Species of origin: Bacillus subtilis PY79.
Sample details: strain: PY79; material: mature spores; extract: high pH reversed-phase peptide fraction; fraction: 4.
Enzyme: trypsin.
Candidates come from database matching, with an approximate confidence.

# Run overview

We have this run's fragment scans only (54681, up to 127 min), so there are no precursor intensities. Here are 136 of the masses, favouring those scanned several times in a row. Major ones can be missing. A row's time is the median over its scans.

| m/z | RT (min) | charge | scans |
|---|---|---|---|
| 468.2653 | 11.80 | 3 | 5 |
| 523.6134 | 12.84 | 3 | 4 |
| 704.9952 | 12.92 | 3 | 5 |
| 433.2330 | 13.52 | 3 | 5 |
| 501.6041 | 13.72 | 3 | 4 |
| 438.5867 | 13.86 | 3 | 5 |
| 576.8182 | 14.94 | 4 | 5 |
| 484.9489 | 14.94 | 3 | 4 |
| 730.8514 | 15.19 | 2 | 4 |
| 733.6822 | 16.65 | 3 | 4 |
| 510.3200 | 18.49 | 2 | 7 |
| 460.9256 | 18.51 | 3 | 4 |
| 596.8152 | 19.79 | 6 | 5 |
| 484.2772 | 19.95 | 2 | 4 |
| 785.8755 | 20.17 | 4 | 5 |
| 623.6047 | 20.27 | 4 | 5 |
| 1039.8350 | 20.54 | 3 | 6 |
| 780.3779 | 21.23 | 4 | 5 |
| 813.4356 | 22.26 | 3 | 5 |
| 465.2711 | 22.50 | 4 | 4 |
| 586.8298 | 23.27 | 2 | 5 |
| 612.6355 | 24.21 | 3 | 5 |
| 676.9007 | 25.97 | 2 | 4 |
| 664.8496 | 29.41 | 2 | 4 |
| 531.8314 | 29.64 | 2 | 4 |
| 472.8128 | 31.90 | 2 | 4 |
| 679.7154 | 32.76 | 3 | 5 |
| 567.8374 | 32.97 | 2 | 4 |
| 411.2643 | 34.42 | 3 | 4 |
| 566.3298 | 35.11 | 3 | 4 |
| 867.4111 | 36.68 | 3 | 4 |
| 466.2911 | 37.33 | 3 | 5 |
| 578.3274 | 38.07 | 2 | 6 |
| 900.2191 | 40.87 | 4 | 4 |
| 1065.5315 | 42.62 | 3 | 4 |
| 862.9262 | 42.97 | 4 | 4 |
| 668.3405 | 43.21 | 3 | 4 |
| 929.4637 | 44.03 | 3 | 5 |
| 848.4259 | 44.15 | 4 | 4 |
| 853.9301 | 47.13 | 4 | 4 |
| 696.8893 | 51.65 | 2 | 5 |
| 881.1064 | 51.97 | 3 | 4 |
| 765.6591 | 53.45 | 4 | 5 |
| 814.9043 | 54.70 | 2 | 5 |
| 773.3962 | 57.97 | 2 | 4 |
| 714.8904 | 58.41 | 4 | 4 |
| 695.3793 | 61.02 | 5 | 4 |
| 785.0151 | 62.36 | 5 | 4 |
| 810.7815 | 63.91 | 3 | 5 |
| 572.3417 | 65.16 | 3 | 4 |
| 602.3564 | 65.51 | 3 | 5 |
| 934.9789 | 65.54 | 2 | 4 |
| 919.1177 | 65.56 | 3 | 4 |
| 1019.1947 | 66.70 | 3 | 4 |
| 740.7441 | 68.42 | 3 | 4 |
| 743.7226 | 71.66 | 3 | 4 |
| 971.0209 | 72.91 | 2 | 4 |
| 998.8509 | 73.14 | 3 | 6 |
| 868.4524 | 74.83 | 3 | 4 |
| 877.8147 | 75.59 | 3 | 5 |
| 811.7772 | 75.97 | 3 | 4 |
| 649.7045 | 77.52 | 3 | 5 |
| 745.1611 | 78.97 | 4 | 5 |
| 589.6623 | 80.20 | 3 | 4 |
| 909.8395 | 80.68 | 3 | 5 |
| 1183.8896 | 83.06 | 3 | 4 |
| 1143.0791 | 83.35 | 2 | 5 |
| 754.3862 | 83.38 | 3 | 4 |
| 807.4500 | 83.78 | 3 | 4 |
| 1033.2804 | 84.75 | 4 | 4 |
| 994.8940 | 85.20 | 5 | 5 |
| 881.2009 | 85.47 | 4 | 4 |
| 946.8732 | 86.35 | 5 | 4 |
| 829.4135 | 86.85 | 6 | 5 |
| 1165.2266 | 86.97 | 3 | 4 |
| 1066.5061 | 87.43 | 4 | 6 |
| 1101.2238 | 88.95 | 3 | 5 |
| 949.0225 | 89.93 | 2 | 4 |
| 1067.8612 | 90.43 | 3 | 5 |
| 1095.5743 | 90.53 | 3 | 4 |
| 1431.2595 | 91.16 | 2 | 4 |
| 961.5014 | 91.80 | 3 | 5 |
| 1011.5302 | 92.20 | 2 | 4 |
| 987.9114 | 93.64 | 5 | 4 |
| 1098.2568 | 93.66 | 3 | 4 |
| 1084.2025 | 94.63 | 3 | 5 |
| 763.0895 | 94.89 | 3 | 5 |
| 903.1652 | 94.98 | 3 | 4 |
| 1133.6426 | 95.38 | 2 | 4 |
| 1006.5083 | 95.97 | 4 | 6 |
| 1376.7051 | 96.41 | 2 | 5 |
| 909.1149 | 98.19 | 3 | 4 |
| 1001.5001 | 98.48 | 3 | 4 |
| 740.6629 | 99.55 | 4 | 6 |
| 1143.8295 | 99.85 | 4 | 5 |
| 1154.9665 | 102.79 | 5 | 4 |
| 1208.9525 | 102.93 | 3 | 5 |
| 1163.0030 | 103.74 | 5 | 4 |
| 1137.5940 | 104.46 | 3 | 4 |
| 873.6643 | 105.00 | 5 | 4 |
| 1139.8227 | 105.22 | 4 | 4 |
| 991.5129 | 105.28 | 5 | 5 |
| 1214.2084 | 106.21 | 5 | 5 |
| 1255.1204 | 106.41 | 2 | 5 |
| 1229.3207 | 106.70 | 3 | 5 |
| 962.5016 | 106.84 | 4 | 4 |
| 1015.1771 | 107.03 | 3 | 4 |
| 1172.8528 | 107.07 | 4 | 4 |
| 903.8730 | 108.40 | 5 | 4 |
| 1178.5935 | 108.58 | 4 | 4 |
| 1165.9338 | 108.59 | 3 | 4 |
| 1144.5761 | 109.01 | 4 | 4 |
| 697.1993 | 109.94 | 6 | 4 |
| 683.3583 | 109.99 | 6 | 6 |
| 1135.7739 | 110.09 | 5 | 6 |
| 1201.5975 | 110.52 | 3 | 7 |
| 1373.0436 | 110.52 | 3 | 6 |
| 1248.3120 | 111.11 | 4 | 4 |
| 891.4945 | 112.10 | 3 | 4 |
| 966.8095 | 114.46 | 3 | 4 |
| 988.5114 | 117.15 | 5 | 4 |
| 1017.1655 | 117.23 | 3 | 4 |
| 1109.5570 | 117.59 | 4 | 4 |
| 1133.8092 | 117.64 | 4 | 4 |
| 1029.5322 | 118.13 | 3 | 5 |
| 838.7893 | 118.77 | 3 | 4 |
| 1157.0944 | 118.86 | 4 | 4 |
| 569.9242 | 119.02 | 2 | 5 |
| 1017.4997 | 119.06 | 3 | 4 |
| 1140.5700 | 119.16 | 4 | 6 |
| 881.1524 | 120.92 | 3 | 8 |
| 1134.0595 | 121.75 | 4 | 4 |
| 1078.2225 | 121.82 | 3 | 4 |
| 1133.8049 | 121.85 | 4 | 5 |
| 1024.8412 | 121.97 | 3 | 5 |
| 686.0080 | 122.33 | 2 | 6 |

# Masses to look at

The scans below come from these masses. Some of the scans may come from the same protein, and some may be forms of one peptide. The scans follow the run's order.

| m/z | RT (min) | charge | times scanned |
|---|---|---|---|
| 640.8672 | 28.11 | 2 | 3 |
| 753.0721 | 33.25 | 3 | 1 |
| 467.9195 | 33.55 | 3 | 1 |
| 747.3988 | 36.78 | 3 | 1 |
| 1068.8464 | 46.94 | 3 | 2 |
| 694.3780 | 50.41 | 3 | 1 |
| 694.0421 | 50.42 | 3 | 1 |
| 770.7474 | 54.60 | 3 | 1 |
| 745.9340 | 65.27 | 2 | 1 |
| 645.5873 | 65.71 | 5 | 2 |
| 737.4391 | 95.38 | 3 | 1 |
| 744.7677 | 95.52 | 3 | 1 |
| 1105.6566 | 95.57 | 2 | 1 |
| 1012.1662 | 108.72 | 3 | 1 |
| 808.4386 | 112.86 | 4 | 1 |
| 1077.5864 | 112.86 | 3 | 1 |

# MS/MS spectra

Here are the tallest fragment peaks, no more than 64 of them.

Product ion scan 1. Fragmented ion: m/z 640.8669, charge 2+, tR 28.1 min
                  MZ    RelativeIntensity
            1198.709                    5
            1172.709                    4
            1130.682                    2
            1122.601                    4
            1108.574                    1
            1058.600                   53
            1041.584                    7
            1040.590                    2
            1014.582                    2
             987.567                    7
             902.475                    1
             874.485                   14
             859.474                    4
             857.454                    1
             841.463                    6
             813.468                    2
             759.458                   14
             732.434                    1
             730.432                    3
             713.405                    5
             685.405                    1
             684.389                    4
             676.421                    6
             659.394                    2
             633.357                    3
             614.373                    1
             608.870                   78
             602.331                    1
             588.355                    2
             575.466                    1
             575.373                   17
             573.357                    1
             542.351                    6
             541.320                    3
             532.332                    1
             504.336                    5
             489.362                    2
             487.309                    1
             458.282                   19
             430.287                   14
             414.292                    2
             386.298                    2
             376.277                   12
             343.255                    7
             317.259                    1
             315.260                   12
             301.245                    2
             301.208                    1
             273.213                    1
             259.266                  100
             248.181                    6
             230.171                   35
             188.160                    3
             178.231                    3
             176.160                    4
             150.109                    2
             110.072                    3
Peak annotations: cleaved tag 230.171, a1 315.260, b1 343.255, y1 376.277, a2 430.287, b2 458.282, y2-NH3 487.309, y2 504.336, b3-CH4SO 541.320, y3 575.373, parent-CH4SO++ 608.870, y4-NH3 659.394, y4 676.421, b5-CH4SO 713.405, y5-CH4SO 759.458, b6-CH4SO 841.463, y6-CH4SO 874.485
Call: (+229.16)-IDM(+15.99)TAQK(+229.16) (confidence 0.99)
From: Uncharacterized protein YuaE (yuaE, O32078)

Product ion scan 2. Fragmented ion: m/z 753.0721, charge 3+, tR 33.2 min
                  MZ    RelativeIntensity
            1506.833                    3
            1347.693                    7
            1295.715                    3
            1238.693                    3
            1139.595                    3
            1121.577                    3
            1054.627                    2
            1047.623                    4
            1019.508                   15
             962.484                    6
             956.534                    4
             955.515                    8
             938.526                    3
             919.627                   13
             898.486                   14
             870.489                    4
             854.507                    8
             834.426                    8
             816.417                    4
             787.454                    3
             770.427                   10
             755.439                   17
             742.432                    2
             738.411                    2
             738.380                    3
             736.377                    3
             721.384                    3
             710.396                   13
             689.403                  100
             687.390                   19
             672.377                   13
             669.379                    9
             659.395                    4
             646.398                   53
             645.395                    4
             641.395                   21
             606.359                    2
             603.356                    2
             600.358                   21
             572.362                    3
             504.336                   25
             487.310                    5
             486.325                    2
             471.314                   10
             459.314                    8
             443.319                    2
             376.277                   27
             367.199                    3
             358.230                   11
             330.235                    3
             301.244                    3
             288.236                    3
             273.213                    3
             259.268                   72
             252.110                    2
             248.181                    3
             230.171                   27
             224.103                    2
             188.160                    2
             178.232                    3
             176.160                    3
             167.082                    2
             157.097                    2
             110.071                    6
Peak annotations: imm. H 110.071, cleaved tag 230.171, a1 330.235, b1 358.230, y1 376.277, a2 443.319, b2 471.314, y2-H2O 486.325, y2-NH3 487.310, y2 504.336, a3 572.362, b3 600.358, y3 641.395, a4 659.395, b4-H2O 669.379, b4 687.390, y4-NH3 738.411, y4 755.439, b5-CH4SO 770.427, b5-H2O 816.417, b5 834.426, y5 854.507, b6-CH4SO 898.486, y6-NH3 938.526, b6 962.484, b7 1019.508, y7 1054.627, b9-CH4SO 1139.595, y12-CH4SO 1506.833
Call: (+229.16)-QLESM(+15.99)QGPSVTVNHQK(+229.16) (confidence 0.99)
From: 8-amino-7-oxononanoate synthase 1 (kbl, O31777)

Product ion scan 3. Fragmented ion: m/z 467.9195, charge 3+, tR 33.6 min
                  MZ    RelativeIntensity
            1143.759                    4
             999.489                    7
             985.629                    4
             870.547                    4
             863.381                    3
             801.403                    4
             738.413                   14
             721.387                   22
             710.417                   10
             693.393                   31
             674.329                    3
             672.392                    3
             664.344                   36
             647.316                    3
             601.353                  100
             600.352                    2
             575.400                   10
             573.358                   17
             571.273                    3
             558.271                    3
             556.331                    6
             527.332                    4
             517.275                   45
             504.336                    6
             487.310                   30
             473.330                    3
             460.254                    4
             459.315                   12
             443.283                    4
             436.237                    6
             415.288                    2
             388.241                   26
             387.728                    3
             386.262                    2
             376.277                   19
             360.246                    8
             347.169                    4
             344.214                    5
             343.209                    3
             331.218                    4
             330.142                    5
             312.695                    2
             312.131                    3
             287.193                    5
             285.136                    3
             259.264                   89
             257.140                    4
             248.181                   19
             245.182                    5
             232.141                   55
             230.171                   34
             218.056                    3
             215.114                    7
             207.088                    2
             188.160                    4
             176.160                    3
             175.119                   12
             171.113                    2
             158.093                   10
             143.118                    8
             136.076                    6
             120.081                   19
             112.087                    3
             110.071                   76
Peak annotations: imm. H 110.071, imm. R-NH3 112.087, imm. F 120.081, internal-GL-CO 143.118, y1-NH3 158.093, internal-GL 171.113, y1 175.119, y2-NH3 215.114, cleaved tag 230.171, y2 232.141, internal-HF-CO 257.140, internal-HF 285.136, b1 287.193, y3-NH3 330.142, y3 347.169, a2 360.246, b2 388.241, a3 459.315, y4 460.254, b3 487.310, y5 517.275, a4 573.358, b4 601.353, y6-NH3 647.316, y6 664.344, a5 710.417, b5-NH3 721.387, b5 738.413, y7 801.403
Call: (+229.16)-GTVNHFGLDGR (confidence 0.99)
From: 8-amino-7-oxononanoate synthase 1 (kbl, O31777)

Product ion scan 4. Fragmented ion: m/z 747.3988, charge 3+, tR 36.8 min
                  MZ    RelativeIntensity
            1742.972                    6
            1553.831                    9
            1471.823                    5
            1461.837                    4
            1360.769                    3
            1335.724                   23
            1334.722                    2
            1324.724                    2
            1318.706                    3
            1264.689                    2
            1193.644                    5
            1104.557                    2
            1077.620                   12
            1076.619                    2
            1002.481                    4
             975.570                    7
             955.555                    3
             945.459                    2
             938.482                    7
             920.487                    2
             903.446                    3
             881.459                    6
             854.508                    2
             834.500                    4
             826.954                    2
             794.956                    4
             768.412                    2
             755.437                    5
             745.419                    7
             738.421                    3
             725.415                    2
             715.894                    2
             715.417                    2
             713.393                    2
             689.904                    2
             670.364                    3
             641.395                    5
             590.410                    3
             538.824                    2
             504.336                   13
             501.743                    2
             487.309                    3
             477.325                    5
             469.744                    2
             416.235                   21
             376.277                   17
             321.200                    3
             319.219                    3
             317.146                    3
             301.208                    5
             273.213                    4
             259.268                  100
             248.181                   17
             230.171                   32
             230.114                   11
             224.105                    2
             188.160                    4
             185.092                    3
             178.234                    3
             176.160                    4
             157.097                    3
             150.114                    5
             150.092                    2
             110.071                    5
Peak annotations: imm. H 110.071, cleaved tag 230.171, y3++ 321.200, y1 376.277, y2-NH3 487.309, y2 504.336, y3 641.395, b4 670.364, y4 755.437, y5 854.508, b6-CH4SO 881.459, b7-CH4SO 938.482, b6 945.459, y6 955.555, b7 1002.481
Call: (+229.16)-Q(-17.03)LESM(+15.99)QGPSVTVNHQK(+229.16) (confidence 0.45); alternatively (+229.16)-QLESM(+15.99)Q(-17.03)GPSVTVNHQK(+229.16) (confidence 0.25)
These differ only in where the modification sits.
From: 8-amino-7-oxononanoate synthase 1 (kbl, O31777), if the peptide is right

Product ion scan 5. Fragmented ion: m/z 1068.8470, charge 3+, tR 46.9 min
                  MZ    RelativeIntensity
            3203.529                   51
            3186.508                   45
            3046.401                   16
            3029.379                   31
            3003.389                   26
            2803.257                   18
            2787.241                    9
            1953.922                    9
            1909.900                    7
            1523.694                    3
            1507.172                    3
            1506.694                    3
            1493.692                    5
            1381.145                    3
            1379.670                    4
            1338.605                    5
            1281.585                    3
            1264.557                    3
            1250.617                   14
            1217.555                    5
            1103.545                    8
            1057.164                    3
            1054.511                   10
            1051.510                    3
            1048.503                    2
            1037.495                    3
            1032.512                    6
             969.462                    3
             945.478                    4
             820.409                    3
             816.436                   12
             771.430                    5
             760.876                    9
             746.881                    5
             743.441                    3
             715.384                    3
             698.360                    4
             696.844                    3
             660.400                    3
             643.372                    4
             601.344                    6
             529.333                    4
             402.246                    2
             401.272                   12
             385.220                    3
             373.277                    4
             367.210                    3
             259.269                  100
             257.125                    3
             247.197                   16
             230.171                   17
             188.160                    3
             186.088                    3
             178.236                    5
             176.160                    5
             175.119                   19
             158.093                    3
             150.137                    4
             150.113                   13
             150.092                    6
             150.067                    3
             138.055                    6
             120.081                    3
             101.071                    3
Peak annotations: none
Call: unknown

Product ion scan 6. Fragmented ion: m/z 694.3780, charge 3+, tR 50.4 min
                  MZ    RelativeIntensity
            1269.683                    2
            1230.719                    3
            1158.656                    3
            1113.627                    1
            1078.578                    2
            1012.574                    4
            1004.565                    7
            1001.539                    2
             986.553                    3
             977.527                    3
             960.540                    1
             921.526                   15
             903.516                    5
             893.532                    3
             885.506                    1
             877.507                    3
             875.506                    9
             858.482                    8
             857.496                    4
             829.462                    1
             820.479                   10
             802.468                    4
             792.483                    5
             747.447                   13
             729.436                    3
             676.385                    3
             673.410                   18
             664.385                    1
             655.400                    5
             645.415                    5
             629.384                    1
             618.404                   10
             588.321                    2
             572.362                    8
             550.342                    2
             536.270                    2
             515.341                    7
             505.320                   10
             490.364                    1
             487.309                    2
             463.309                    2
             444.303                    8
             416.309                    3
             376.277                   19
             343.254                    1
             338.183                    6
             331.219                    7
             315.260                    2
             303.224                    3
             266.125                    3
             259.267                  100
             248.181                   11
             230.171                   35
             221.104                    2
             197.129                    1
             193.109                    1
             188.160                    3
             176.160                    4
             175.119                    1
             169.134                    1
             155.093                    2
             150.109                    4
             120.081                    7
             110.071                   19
Peak annotations: imm. H 110.071, imm. F 120.081, cleaved tag 230.171, internal-HQ 266.125, a1 303.224, b1 331.219, y1 376.277, a2 416.309, b2 444.303, y2-H2O 487.309, y2 505.320, b3 515.341, b4 572.362, y3 618.404, a5 645.415, b5-H2O 655.400, b5 673.410, y4-H2O 729.436, y4 747.447, a6 792.483, b6-H2O 802.468, b6 820.479, y5-H2O 857.496, y5-NH3 858.482, y5 875.506, a7 893.532, b7-H2O 903.516, b7 921.526, b8-CH4SO 1004.565, y6 1012.574, b10-CH4SO 1269.683
Call: (+229.16)-TIAGTFTM(+15.99)HQELEK(+229.16) via the M+1 peak (confidence 0.99)
From: 8-amino-7-oxononanoate synthase 1 (kbl, O31777)

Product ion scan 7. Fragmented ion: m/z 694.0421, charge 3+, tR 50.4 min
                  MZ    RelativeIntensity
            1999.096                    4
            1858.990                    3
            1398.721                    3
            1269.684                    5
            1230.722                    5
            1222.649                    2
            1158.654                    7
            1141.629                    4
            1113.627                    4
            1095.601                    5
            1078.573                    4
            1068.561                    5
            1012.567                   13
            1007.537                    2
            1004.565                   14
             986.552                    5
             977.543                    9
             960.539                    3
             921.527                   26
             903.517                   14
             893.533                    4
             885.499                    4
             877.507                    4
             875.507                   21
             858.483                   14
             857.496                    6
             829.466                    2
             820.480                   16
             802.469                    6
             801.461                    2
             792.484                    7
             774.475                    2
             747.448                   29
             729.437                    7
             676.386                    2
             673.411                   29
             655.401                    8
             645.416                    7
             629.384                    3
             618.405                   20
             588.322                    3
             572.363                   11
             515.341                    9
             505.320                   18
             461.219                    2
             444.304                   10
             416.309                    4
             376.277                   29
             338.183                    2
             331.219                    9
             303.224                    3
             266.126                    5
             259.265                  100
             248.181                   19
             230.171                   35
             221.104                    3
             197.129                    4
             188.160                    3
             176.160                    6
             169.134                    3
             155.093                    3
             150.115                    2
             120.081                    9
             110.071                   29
Peak annotations: imm. H 110.071, imm. F 120.081, cleaved tag 230.171, internal-HQ 266.126, a1 303.224, b1 331.219, y1 376.277, a2 416.309, b2 444.304, y2 505.320, b3 515.341, b4 572.363, y3 618.405, a5 645.416, b5-H2O 655.401, b5 673.411, y4-H2O 729.437, y4 747.448, a6 792.484, b6-H2O 802.469, b6 820.480, y5-H2O 857.496, y5-NH3 858.483, y5 875.507, a7 893.533, b7-H2O 903.517, b7 921.527, b8-CH4SO 1004.565, y6 1012.567, b8 1068.561, y7-CH4SO 1095.601, b9-CH4SO 1141.629, b10-CH4SO 1269.684, b11-CH4SO 1398.721
Call: (+229.16)-TIAGTFTM(+15.99)HQELEK(+229.16) (confidence 0.99)
From: 8-amino-7-oxononanoate synthase 1 (kbl, O31777)

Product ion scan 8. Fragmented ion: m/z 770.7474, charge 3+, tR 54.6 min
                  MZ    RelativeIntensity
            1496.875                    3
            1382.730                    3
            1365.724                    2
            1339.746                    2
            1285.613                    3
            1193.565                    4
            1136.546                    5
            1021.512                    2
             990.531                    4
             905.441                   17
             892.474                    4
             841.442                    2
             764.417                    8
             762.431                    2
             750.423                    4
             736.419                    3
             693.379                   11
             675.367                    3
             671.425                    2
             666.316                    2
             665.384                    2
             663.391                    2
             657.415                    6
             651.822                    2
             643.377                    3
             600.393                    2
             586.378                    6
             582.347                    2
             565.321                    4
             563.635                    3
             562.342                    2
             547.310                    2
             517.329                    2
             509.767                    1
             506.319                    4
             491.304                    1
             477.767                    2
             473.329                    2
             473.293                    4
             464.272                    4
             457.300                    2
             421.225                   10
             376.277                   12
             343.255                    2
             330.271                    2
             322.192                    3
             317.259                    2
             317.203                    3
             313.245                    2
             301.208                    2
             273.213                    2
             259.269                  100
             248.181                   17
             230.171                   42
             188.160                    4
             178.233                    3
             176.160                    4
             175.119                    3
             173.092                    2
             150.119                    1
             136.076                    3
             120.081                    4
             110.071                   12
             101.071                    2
Peak annotations: imm. H 110.071, imm. Y 136.076, cleaved tag 230.171, b3++ 322.192, b1 343.255, y1 376.277, y2-H2O 473.293, y2 491.304, b2 506.319, b6++ 509.767, y3 562.342, b3 643.377, y4 663.391, y5 750.423, b5-CH4SO 841.442, b5 905.441
Call: (+229.16)-LYHM(+15.99)DLIGGDTVSTADK(+229.16) (confidence 0.90)
From: Thiamine-monophosphate kinase (thiL, O05514)

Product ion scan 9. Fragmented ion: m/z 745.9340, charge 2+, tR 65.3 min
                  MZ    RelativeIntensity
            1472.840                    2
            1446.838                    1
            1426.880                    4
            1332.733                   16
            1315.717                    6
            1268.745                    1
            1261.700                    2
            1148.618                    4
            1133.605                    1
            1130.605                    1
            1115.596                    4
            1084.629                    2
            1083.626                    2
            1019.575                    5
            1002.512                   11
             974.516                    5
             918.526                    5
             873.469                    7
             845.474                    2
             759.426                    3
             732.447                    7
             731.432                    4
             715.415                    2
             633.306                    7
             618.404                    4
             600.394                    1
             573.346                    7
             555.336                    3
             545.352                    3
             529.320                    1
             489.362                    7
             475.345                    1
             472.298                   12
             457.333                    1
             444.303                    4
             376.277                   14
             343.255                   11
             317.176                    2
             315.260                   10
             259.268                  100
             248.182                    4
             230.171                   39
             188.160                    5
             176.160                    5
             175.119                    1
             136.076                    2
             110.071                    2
Peak annotations: cleaved tag 230.171, a1 315.260, b1 343.255, y1 376.277, a2 444.303, b2 472.298, y2 489.362, a3 545.352, b3-H2O 555.336, b3 573.346, y3-H2O 600.394, y3 618.404, y4-NH3 715.415, a4 731.432, y4 732.447, b4 759.426, a5 845.474, b5 873.469, y5 918.526, a6 974.516, b6 1002.512, y6 1019.575, b7 1115.596, y7-H2O 1130.605, y7 1148.618
Call: (+229.16)-LETWNELK(+229.16) (confidence 0.99)
From: Uncharacterized protein YuaE (yuaE, O32078)

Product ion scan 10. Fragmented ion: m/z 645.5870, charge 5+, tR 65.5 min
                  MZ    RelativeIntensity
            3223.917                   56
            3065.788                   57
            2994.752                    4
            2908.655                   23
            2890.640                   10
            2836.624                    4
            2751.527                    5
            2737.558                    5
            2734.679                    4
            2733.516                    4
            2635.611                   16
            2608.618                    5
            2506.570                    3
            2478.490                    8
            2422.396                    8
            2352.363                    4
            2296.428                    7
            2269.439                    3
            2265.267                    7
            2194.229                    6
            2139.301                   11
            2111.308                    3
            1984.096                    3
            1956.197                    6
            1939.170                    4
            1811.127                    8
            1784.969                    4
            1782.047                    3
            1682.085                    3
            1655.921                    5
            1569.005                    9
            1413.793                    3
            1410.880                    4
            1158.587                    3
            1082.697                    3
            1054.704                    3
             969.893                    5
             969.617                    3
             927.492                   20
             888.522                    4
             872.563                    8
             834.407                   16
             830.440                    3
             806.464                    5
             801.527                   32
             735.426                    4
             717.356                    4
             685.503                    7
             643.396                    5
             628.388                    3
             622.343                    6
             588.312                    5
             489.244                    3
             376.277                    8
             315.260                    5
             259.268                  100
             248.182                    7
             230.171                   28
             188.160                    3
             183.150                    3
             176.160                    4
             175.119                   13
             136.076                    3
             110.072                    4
Peak annotations: y1 175.119, cleaved tag 230.171, y4 489.244, y5 588.312, y6 717.356, b3 801.527, y7 830.440, b4 872.563, y8 927.492, b5 969.617, a6 1054.704, b6 1082.697, y10 1413.793, b8 1569.005, y12 1655.921, b9 1682.085, y13 1784.969, b10 1811.127, y16 2352.363, parent 3223.917
Call: (+229.16)-VK(+229.16)DAPIK(+229.16)EIEEK(+229.16)PLEVAQDR (confidence 0.99)
From: Uncharacterized protein YuaE (yuaE, O32078)

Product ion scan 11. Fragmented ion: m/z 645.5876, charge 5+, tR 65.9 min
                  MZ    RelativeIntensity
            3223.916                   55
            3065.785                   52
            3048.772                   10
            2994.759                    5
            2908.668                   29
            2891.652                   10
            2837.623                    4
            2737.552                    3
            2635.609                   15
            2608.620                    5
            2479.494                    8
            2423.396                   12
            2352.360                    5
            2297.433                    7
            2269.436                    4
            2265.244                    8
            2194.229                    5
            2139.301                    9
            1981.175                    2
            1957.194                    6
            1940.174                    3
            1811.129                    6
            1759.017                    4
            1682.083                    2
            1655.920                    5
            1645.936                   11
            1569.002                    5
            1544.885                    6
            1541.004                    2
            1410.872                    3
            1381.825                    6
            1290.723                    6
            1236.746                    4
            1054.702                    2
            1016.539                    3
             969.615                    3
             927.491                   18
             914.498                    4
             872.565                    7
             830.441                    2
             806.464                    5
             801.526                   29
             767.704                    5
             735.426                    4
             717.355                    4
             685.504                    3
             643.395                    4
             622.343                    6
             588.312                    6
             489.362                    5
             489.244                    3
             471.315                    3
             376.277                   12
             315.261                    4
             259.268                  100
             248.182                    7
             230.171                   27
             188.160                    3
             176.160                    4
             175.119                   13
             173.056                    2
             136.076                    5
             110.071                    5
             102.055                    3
The same precursor as scan 10 and at about the same time. Recurring here: that scan's y1, y4, y5, y6, y7, y8, y12 and y16.
Peak annotations: imm. E 102.055, y1 175.119, cleaved tag 230.171, y4 489.244, y5 588.312, y6 717.355, b3 801.526, y7 830.441, b4 872.565, y8 927.491, b5 969.615, a8 1541.004, b8 1569.002, y12 1655.920, b9 1682.083, b10 1811.129, b11 1940.174, a12 2269.436, b12 2297.433, y16 2352.360, y17 2423.396, parent 3223.916
Call: (+229.16)-VK(+229.16)DAPIK(+229.16)EIEEK(+229.16)PLEVAQDR (confidence 0.99)
From: Uncharacterized protein YuaE (yuaE, O32078)

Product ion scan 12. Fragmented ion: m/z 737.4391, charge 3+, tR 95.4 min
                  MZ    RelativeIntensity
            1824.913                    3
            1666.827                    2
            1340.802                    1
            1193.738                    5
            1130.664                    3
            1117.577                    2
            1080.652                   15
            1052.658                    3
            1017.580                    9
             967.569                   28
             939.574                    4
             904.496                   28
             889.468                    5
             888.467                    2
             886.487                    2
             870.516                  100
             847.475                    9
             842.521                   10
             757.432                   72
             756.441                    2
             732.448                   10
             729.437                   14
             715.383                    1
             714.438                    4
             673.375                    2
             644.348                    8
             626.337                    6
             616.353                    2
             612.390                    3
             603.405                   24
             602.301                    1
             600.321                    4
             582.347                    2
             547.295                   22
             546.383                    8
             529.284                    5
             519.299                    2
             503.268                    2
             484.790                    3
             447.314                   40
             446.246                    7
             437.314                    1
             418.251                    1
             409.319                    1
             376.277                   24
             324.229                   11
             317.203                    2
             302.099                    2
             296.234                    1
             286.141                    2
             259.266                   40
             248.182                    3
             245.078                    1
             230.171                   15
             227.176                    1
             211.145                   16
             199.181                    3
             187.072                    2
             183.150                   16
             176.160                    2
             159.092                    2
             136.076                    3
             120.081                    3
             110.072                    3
Peak annotations: internal-PI-CO 183.150, internal-EG 187.072, internal-IL-CO 199.181, internal-PI 211.145, internal-IL 227.176, cleaved tag 230.171, internal-DE 245.078, internal-IGD 286.141, internal-GDE 302.099, b1 317.203, internal-PIL 324.229, y1 376.277, a2 418.251, internal-ILPI 437.314, b2 446.246, y2 447.314, a3 519.299, b3-H2O 529.284, y3 546.383, b3 547.295, y4 603.405, a4 616.353, b4-H2O 626.337, b4 644.348, y5-H2O 714.438, a5 729.437, y5 732.448, b5 757.432, a6 842.521, y6 847.475, b6 870.516, y7-H2O 886.487, y7 904.496, a7 939.574, b7 967.569, y8 1017.580, a8 1052.658, b8 1080.652, y9 1130.664, b9 1193.738, y11 1340.802
Call: (+229.16)-SETPILPILIGDEGVAK(+229.16) (confidence 0.99)
From: 8-amino-7-oxononanoate synthase 1 (kbl, O31777)

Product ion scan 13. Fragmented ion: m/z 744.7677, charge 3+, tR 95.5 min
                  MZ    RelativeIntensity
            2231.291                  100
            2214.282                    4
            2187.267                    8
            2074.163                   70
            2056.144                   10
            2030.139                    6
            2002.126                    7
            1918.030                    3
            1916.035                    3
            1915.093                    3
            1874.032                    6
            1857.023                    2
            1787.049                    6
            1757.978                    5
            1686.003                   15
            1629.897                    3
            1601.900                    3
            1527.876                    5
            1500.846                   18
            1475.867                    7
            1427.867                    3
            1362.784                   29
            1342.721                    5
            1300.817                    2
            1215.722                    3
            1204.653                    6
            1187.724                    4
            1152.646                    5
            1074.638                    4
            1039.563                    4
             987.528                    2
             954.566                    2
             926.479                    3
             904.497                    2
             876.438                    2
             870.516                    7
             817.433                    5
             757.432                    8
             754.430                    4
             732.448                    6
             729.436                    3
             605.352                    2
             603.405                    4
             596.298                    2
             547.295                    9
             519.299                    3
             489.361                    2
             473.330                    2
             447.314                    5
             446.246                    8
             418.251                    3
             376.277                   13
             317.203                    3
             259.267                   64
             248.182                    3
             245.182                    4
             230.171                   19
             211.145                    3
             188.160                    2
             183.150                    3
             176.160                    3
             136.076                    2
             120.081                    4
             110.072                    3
Relative to scan 12, the neutral mass is about 21.99 Da heavier. Recurring here: that scan's b1, b2, b3, b5, b6, y1, y2 and y4. Shifted by that mass: that scan's y5 to 754.430, y7 to 926.479, y8 to 1039.563, y9 to 1152.646, y11 to 1362.784.
Peak annotations: cleaved tag 230.171, b1 317.203, y1 376.277, a2 418.251, b2 446.246, y2 447.314, a3 519.299, b3 547.295, y4 603.405, y12-H2O++ 729.436, y5 754.430, b5 757.432, b6 870.516, y7 926.479, y8 1039.563, y9 1152.646, y11 1362.784, y12 1475.867, a13 1601.900, b13 1629.897, y14 1686.003, y15 1787.049, b16 1857.023
Call: (+229.16)-SETPILPILIGDEGVAK(+229.16) and a sodium ion in place of a proton (+21.982 Da), position not fixed by the fragments (confidence 0.90)
From: 8-amino-7-oxononanoate synthase 1 (kbl, O31777)

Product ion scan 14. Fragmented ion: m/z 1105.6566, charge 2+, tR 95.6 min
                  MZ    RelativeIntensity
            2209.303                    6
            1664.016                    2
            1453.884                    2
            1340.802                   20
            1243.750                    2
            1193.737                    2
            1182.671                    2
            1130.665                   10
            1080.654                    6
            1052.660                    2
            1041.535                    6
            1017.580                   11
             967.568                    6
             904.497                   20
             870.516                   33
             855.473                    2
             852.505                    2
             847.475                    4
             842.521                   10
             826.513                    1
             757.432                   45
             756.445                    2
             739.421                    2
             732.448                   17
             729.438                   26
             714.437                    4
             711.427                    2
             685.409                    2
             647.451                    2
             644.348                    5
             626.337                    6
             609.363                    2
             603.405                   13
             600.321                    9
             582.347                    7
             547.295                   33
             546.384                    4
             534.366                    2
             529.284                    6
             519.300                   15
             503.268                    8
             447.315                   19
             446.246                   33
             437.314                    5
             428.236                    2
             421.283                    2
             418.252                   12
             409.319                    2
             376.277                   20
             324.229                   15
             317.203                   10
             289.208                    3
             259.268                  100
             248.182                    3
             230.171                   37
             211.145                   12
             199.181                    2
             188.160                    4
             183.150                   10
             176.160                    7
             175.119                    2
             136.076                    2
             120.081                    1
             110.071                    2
Same neutral mass as scan 12, in a different charge state and at about the same time. Shared peaks include that scan's y3, y4, y5, y6, y7, y8, y9 and y11.
Peak annotations: internal-PI-CO 183.150, internal-PI 211.145, cleaved tag 230.171, a1 289.208, b1 317.203, internal-PIL 324.229, y1 376.277, a2 418.252, internal-PILP 421.283, b2-H2O 428.236, internal-ILPI 437.314, b2 446.246, y2 447.315, a3 519.300, b3-H2O 529.284, internal-PILPI 534.366, y3 546.384, b3 547.295, y4 603.405, internal-PILIGD 609.363, b4-H2O 626.337, b4 644.348, internal-PILPIL 647.451, y5-H2O 714.437, a5 729.438, y5 732.448, b5-H2O 739.421, b5 757.432, a6 842.521, y6 847.475, b6-H2O 852.505, b6 870.516, y7 904.497, b7 967.568, y8 1017.580, a8 1052.660, b8 1080.654, y9 1130.665, b9 1193.737, y10 1243.750, y11 1340.802, y12 1453.884, y14 1664.016
Call: (+229.16)-SETPILPILIGDEGVAK(+229.16) (confidence 0.99)
From: 8-amino-7-oxononanoate synthase 1 (kbl, O31777)

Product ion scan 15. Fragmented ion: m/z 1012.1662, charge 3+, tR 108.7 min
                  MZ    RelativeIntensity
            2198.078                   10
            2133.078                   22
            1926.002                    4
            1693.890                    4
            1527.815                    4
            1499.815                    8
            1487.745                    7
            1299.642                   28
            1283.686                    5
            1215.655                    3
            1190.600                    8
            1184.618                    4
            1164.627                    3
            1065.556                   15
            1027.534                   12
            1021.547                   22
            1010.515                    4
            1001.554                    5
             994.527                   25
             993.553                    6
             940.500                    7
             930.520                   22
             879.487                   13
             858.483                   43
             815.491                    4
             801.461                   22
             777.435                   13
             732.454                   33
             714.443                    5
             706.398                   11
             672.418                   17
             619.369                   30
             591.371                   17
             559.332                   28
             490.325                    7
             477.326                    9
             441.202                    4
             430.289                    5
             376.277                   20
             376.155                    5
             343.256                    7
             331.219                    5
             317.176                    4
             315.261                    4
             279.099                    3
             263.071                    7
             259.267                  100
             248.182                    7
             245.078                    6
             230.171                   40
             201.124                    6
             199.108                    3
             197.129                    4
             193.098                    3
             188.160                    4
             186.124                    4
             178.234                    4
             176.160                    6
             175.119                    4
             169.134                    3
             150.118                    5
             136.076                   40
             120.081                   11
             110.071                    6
Peak annotations: none
Call: no confident match

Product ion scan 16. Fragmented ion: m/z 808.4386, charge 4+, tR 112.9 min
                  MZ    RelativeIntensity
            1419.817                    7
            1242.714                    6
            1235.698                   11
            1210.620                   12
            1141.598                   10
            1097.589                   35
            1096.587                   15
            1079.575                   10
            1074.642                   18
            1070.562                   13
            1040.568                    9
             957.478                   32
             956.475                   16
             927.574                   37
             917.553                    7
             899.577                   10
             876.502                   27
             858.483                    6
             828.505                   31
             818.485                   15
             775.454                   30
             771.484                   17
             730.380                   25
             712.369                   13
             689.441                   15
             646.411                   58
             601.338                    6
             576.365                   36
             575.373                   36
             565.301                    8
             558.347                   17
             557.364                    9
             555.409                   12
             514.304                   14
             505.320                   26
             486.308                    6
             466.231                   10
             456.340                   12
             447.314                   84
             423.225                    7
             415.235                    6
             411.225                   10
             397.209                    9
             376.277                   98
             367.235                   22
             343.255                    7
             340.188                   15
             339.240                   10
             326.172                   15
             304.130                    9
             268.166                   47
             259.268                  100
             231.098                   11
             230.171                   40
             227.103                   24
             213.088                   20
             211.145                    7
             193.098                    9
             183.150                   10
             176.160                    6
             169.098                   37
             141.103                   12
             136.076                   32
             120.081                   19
Peak annotations: imm. F 120.081, cleaved tag 230.171, internal-LPD 326.172, b1 343.255, y1 376.277, internal-PLPD 423.225, b2 456.340, y2 505.320, b3 555.409, y3-H2O 558.347, y4 689.441, b5 771.484, y5 818.485, b6 828.505, a7 899.577, y6 917.553, b7 927.574, y18-NH3++ 1070.562, b8 1074.642, y9 1242.714
Call: (+229.16)-LIVTDGVFSM(+15.99)DGNIAPLPDIVELAEK(+229.16) (confidence 0.90)
From: 8-amino-7-oxononanoate synthase 1 (kbl, O31777)

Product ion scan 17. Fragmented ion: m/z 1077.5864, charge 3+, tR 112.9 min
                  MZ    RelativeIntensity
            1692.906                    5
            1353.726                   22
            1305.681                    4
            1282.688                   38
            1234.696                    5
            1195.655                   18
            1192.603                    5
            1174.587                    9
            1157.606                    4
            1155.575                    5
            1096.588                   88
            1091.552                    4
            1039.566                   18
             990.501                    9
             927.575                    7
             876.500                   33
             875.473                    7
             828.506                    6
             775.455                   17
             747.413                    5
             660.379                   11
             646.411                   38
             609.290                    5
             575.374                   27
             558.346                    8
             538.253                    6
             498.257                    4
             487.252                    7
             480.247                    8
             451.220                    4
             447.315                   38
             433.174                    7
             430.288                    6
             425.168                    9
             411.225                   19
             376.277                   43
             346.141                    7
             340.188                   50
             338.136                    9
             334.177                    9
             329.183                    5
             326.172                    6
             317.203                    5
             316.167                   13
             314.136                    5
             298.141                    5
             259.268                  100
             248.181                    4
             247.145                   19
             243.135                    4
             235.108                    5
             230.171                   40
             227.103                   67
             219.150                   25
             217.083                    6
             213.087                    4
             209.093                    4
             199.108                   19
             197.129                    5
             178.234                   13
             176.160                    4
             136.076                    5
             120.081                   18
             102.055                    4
Peak annotations: imm. E 102.055, imm. F 120.081, cleaved tag 230.171, y1 376.277, y3-H2O 558.346, b6 828.506, b7 927.575
Call: (+229.16)-LIVTDGVFSM(+15.99)DGNIAPLPDIVELAEK(+229.16) (confidence 0.50); alternatively (+229.16)-GTK(+229.16)DSTK(+229.16)DGPETPAQDNPAQEK(+229.16) (confidence 0.10); alternatively (+229.16)-LIVTDGVFSM(+15.99)DGNIAPLPDIVELEAK(+229.16) (confidence 0.10)
From: 8-amino-7-oxononanoate synthase 1 (kbl, O31777), if the peptide is right

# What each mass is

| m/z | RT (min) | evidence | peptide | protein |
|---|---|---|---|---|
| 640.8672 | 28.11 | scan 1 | (+229.16)-IDM(+15.99)TAQK(+229.16) | yuaE |
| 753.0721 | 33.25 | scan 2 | (+229.16)-QLESM(+15.99)QGPSVTVNHQK(+229.16) | kbl |
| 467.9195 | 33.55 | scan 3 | (+229.16)-GTVNHFGLDGR | kbl |
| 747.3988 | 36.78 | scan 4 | (+229.16)-Q(-17.03)LESM(+15.99)QGPSVTVNHQK(+229.16) (only a guess) | kbl, if the peptide is right |
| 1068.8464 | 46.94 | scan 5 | unlabelled | - |
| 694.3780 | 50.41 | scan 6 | (+229.16)-TIAGTFTM(+15.99)HQELEK(+229.16) via the M+1 peak | kbl |
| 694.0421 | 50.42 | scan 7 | (+229.16)-TIAGTFTM(+15.99)HQELEK(+229.16) | kbl |
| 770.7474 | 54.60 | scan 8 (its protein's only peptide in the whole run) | (+229.16)-LYHM(+15.99)DLIGGDTVSTADK(+229.16) | thiL (rests on one peptide) |
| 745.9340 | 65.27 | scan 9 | (+229.16)-LETWNELK(+229.16) | yuaE |
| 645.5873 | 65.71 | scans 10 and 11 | (+229.16)-VK(+229.16)DAPIK(+229.16)EIEEK(+229.16)PLEVAQDR | yuaE |
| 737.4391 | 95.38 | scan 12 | (+229.16)-SETPILPILIGDEGVAK(+229.16) | kbl |
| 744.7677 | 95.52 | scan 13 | (+229.16)-SETPILPILIGDEGVAK(+229.16) and a sodium ion in place of a proton (+21.982 Da), position not fixed by the fragments | kbl |
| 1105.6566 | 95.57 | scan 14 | (+229.16)-SETPILPILIGDEGVAK(+229.16) | kbl |
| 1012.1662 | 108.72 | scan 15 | unlabelled | - |
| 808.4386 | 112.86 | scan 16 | (+229.16)-LIVTDGVFSM(+15.99)DGNIAPLPDIVELAEK(+229.16) | kbl |
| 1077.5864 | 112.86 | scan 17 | (+229.16)-LIVTDGVFSM(+15.99)DGNIAPLPDIVELAEK(+229.16) (only a guess) | kbl, if the peptide is right |

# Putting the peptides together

- Scans 1, 9, 10 and 11: 3 peptides of Uncharacterized protein YuaE (yuaE, O32078). These scans cover residues 9-16, 44-50 and 56-75 of its 162 residues.
- Scans 2, 3, 6, 7, 12, 13, 14 and 16: 5 peptides of 8-amino-7-oxononanoate synthase 1 (kbl, O31777). These scans cover residues 26-41, 79-92, 173-198, 220-230 and 318-334 of its 392 residues. Scans 4 and 17 may belong here too.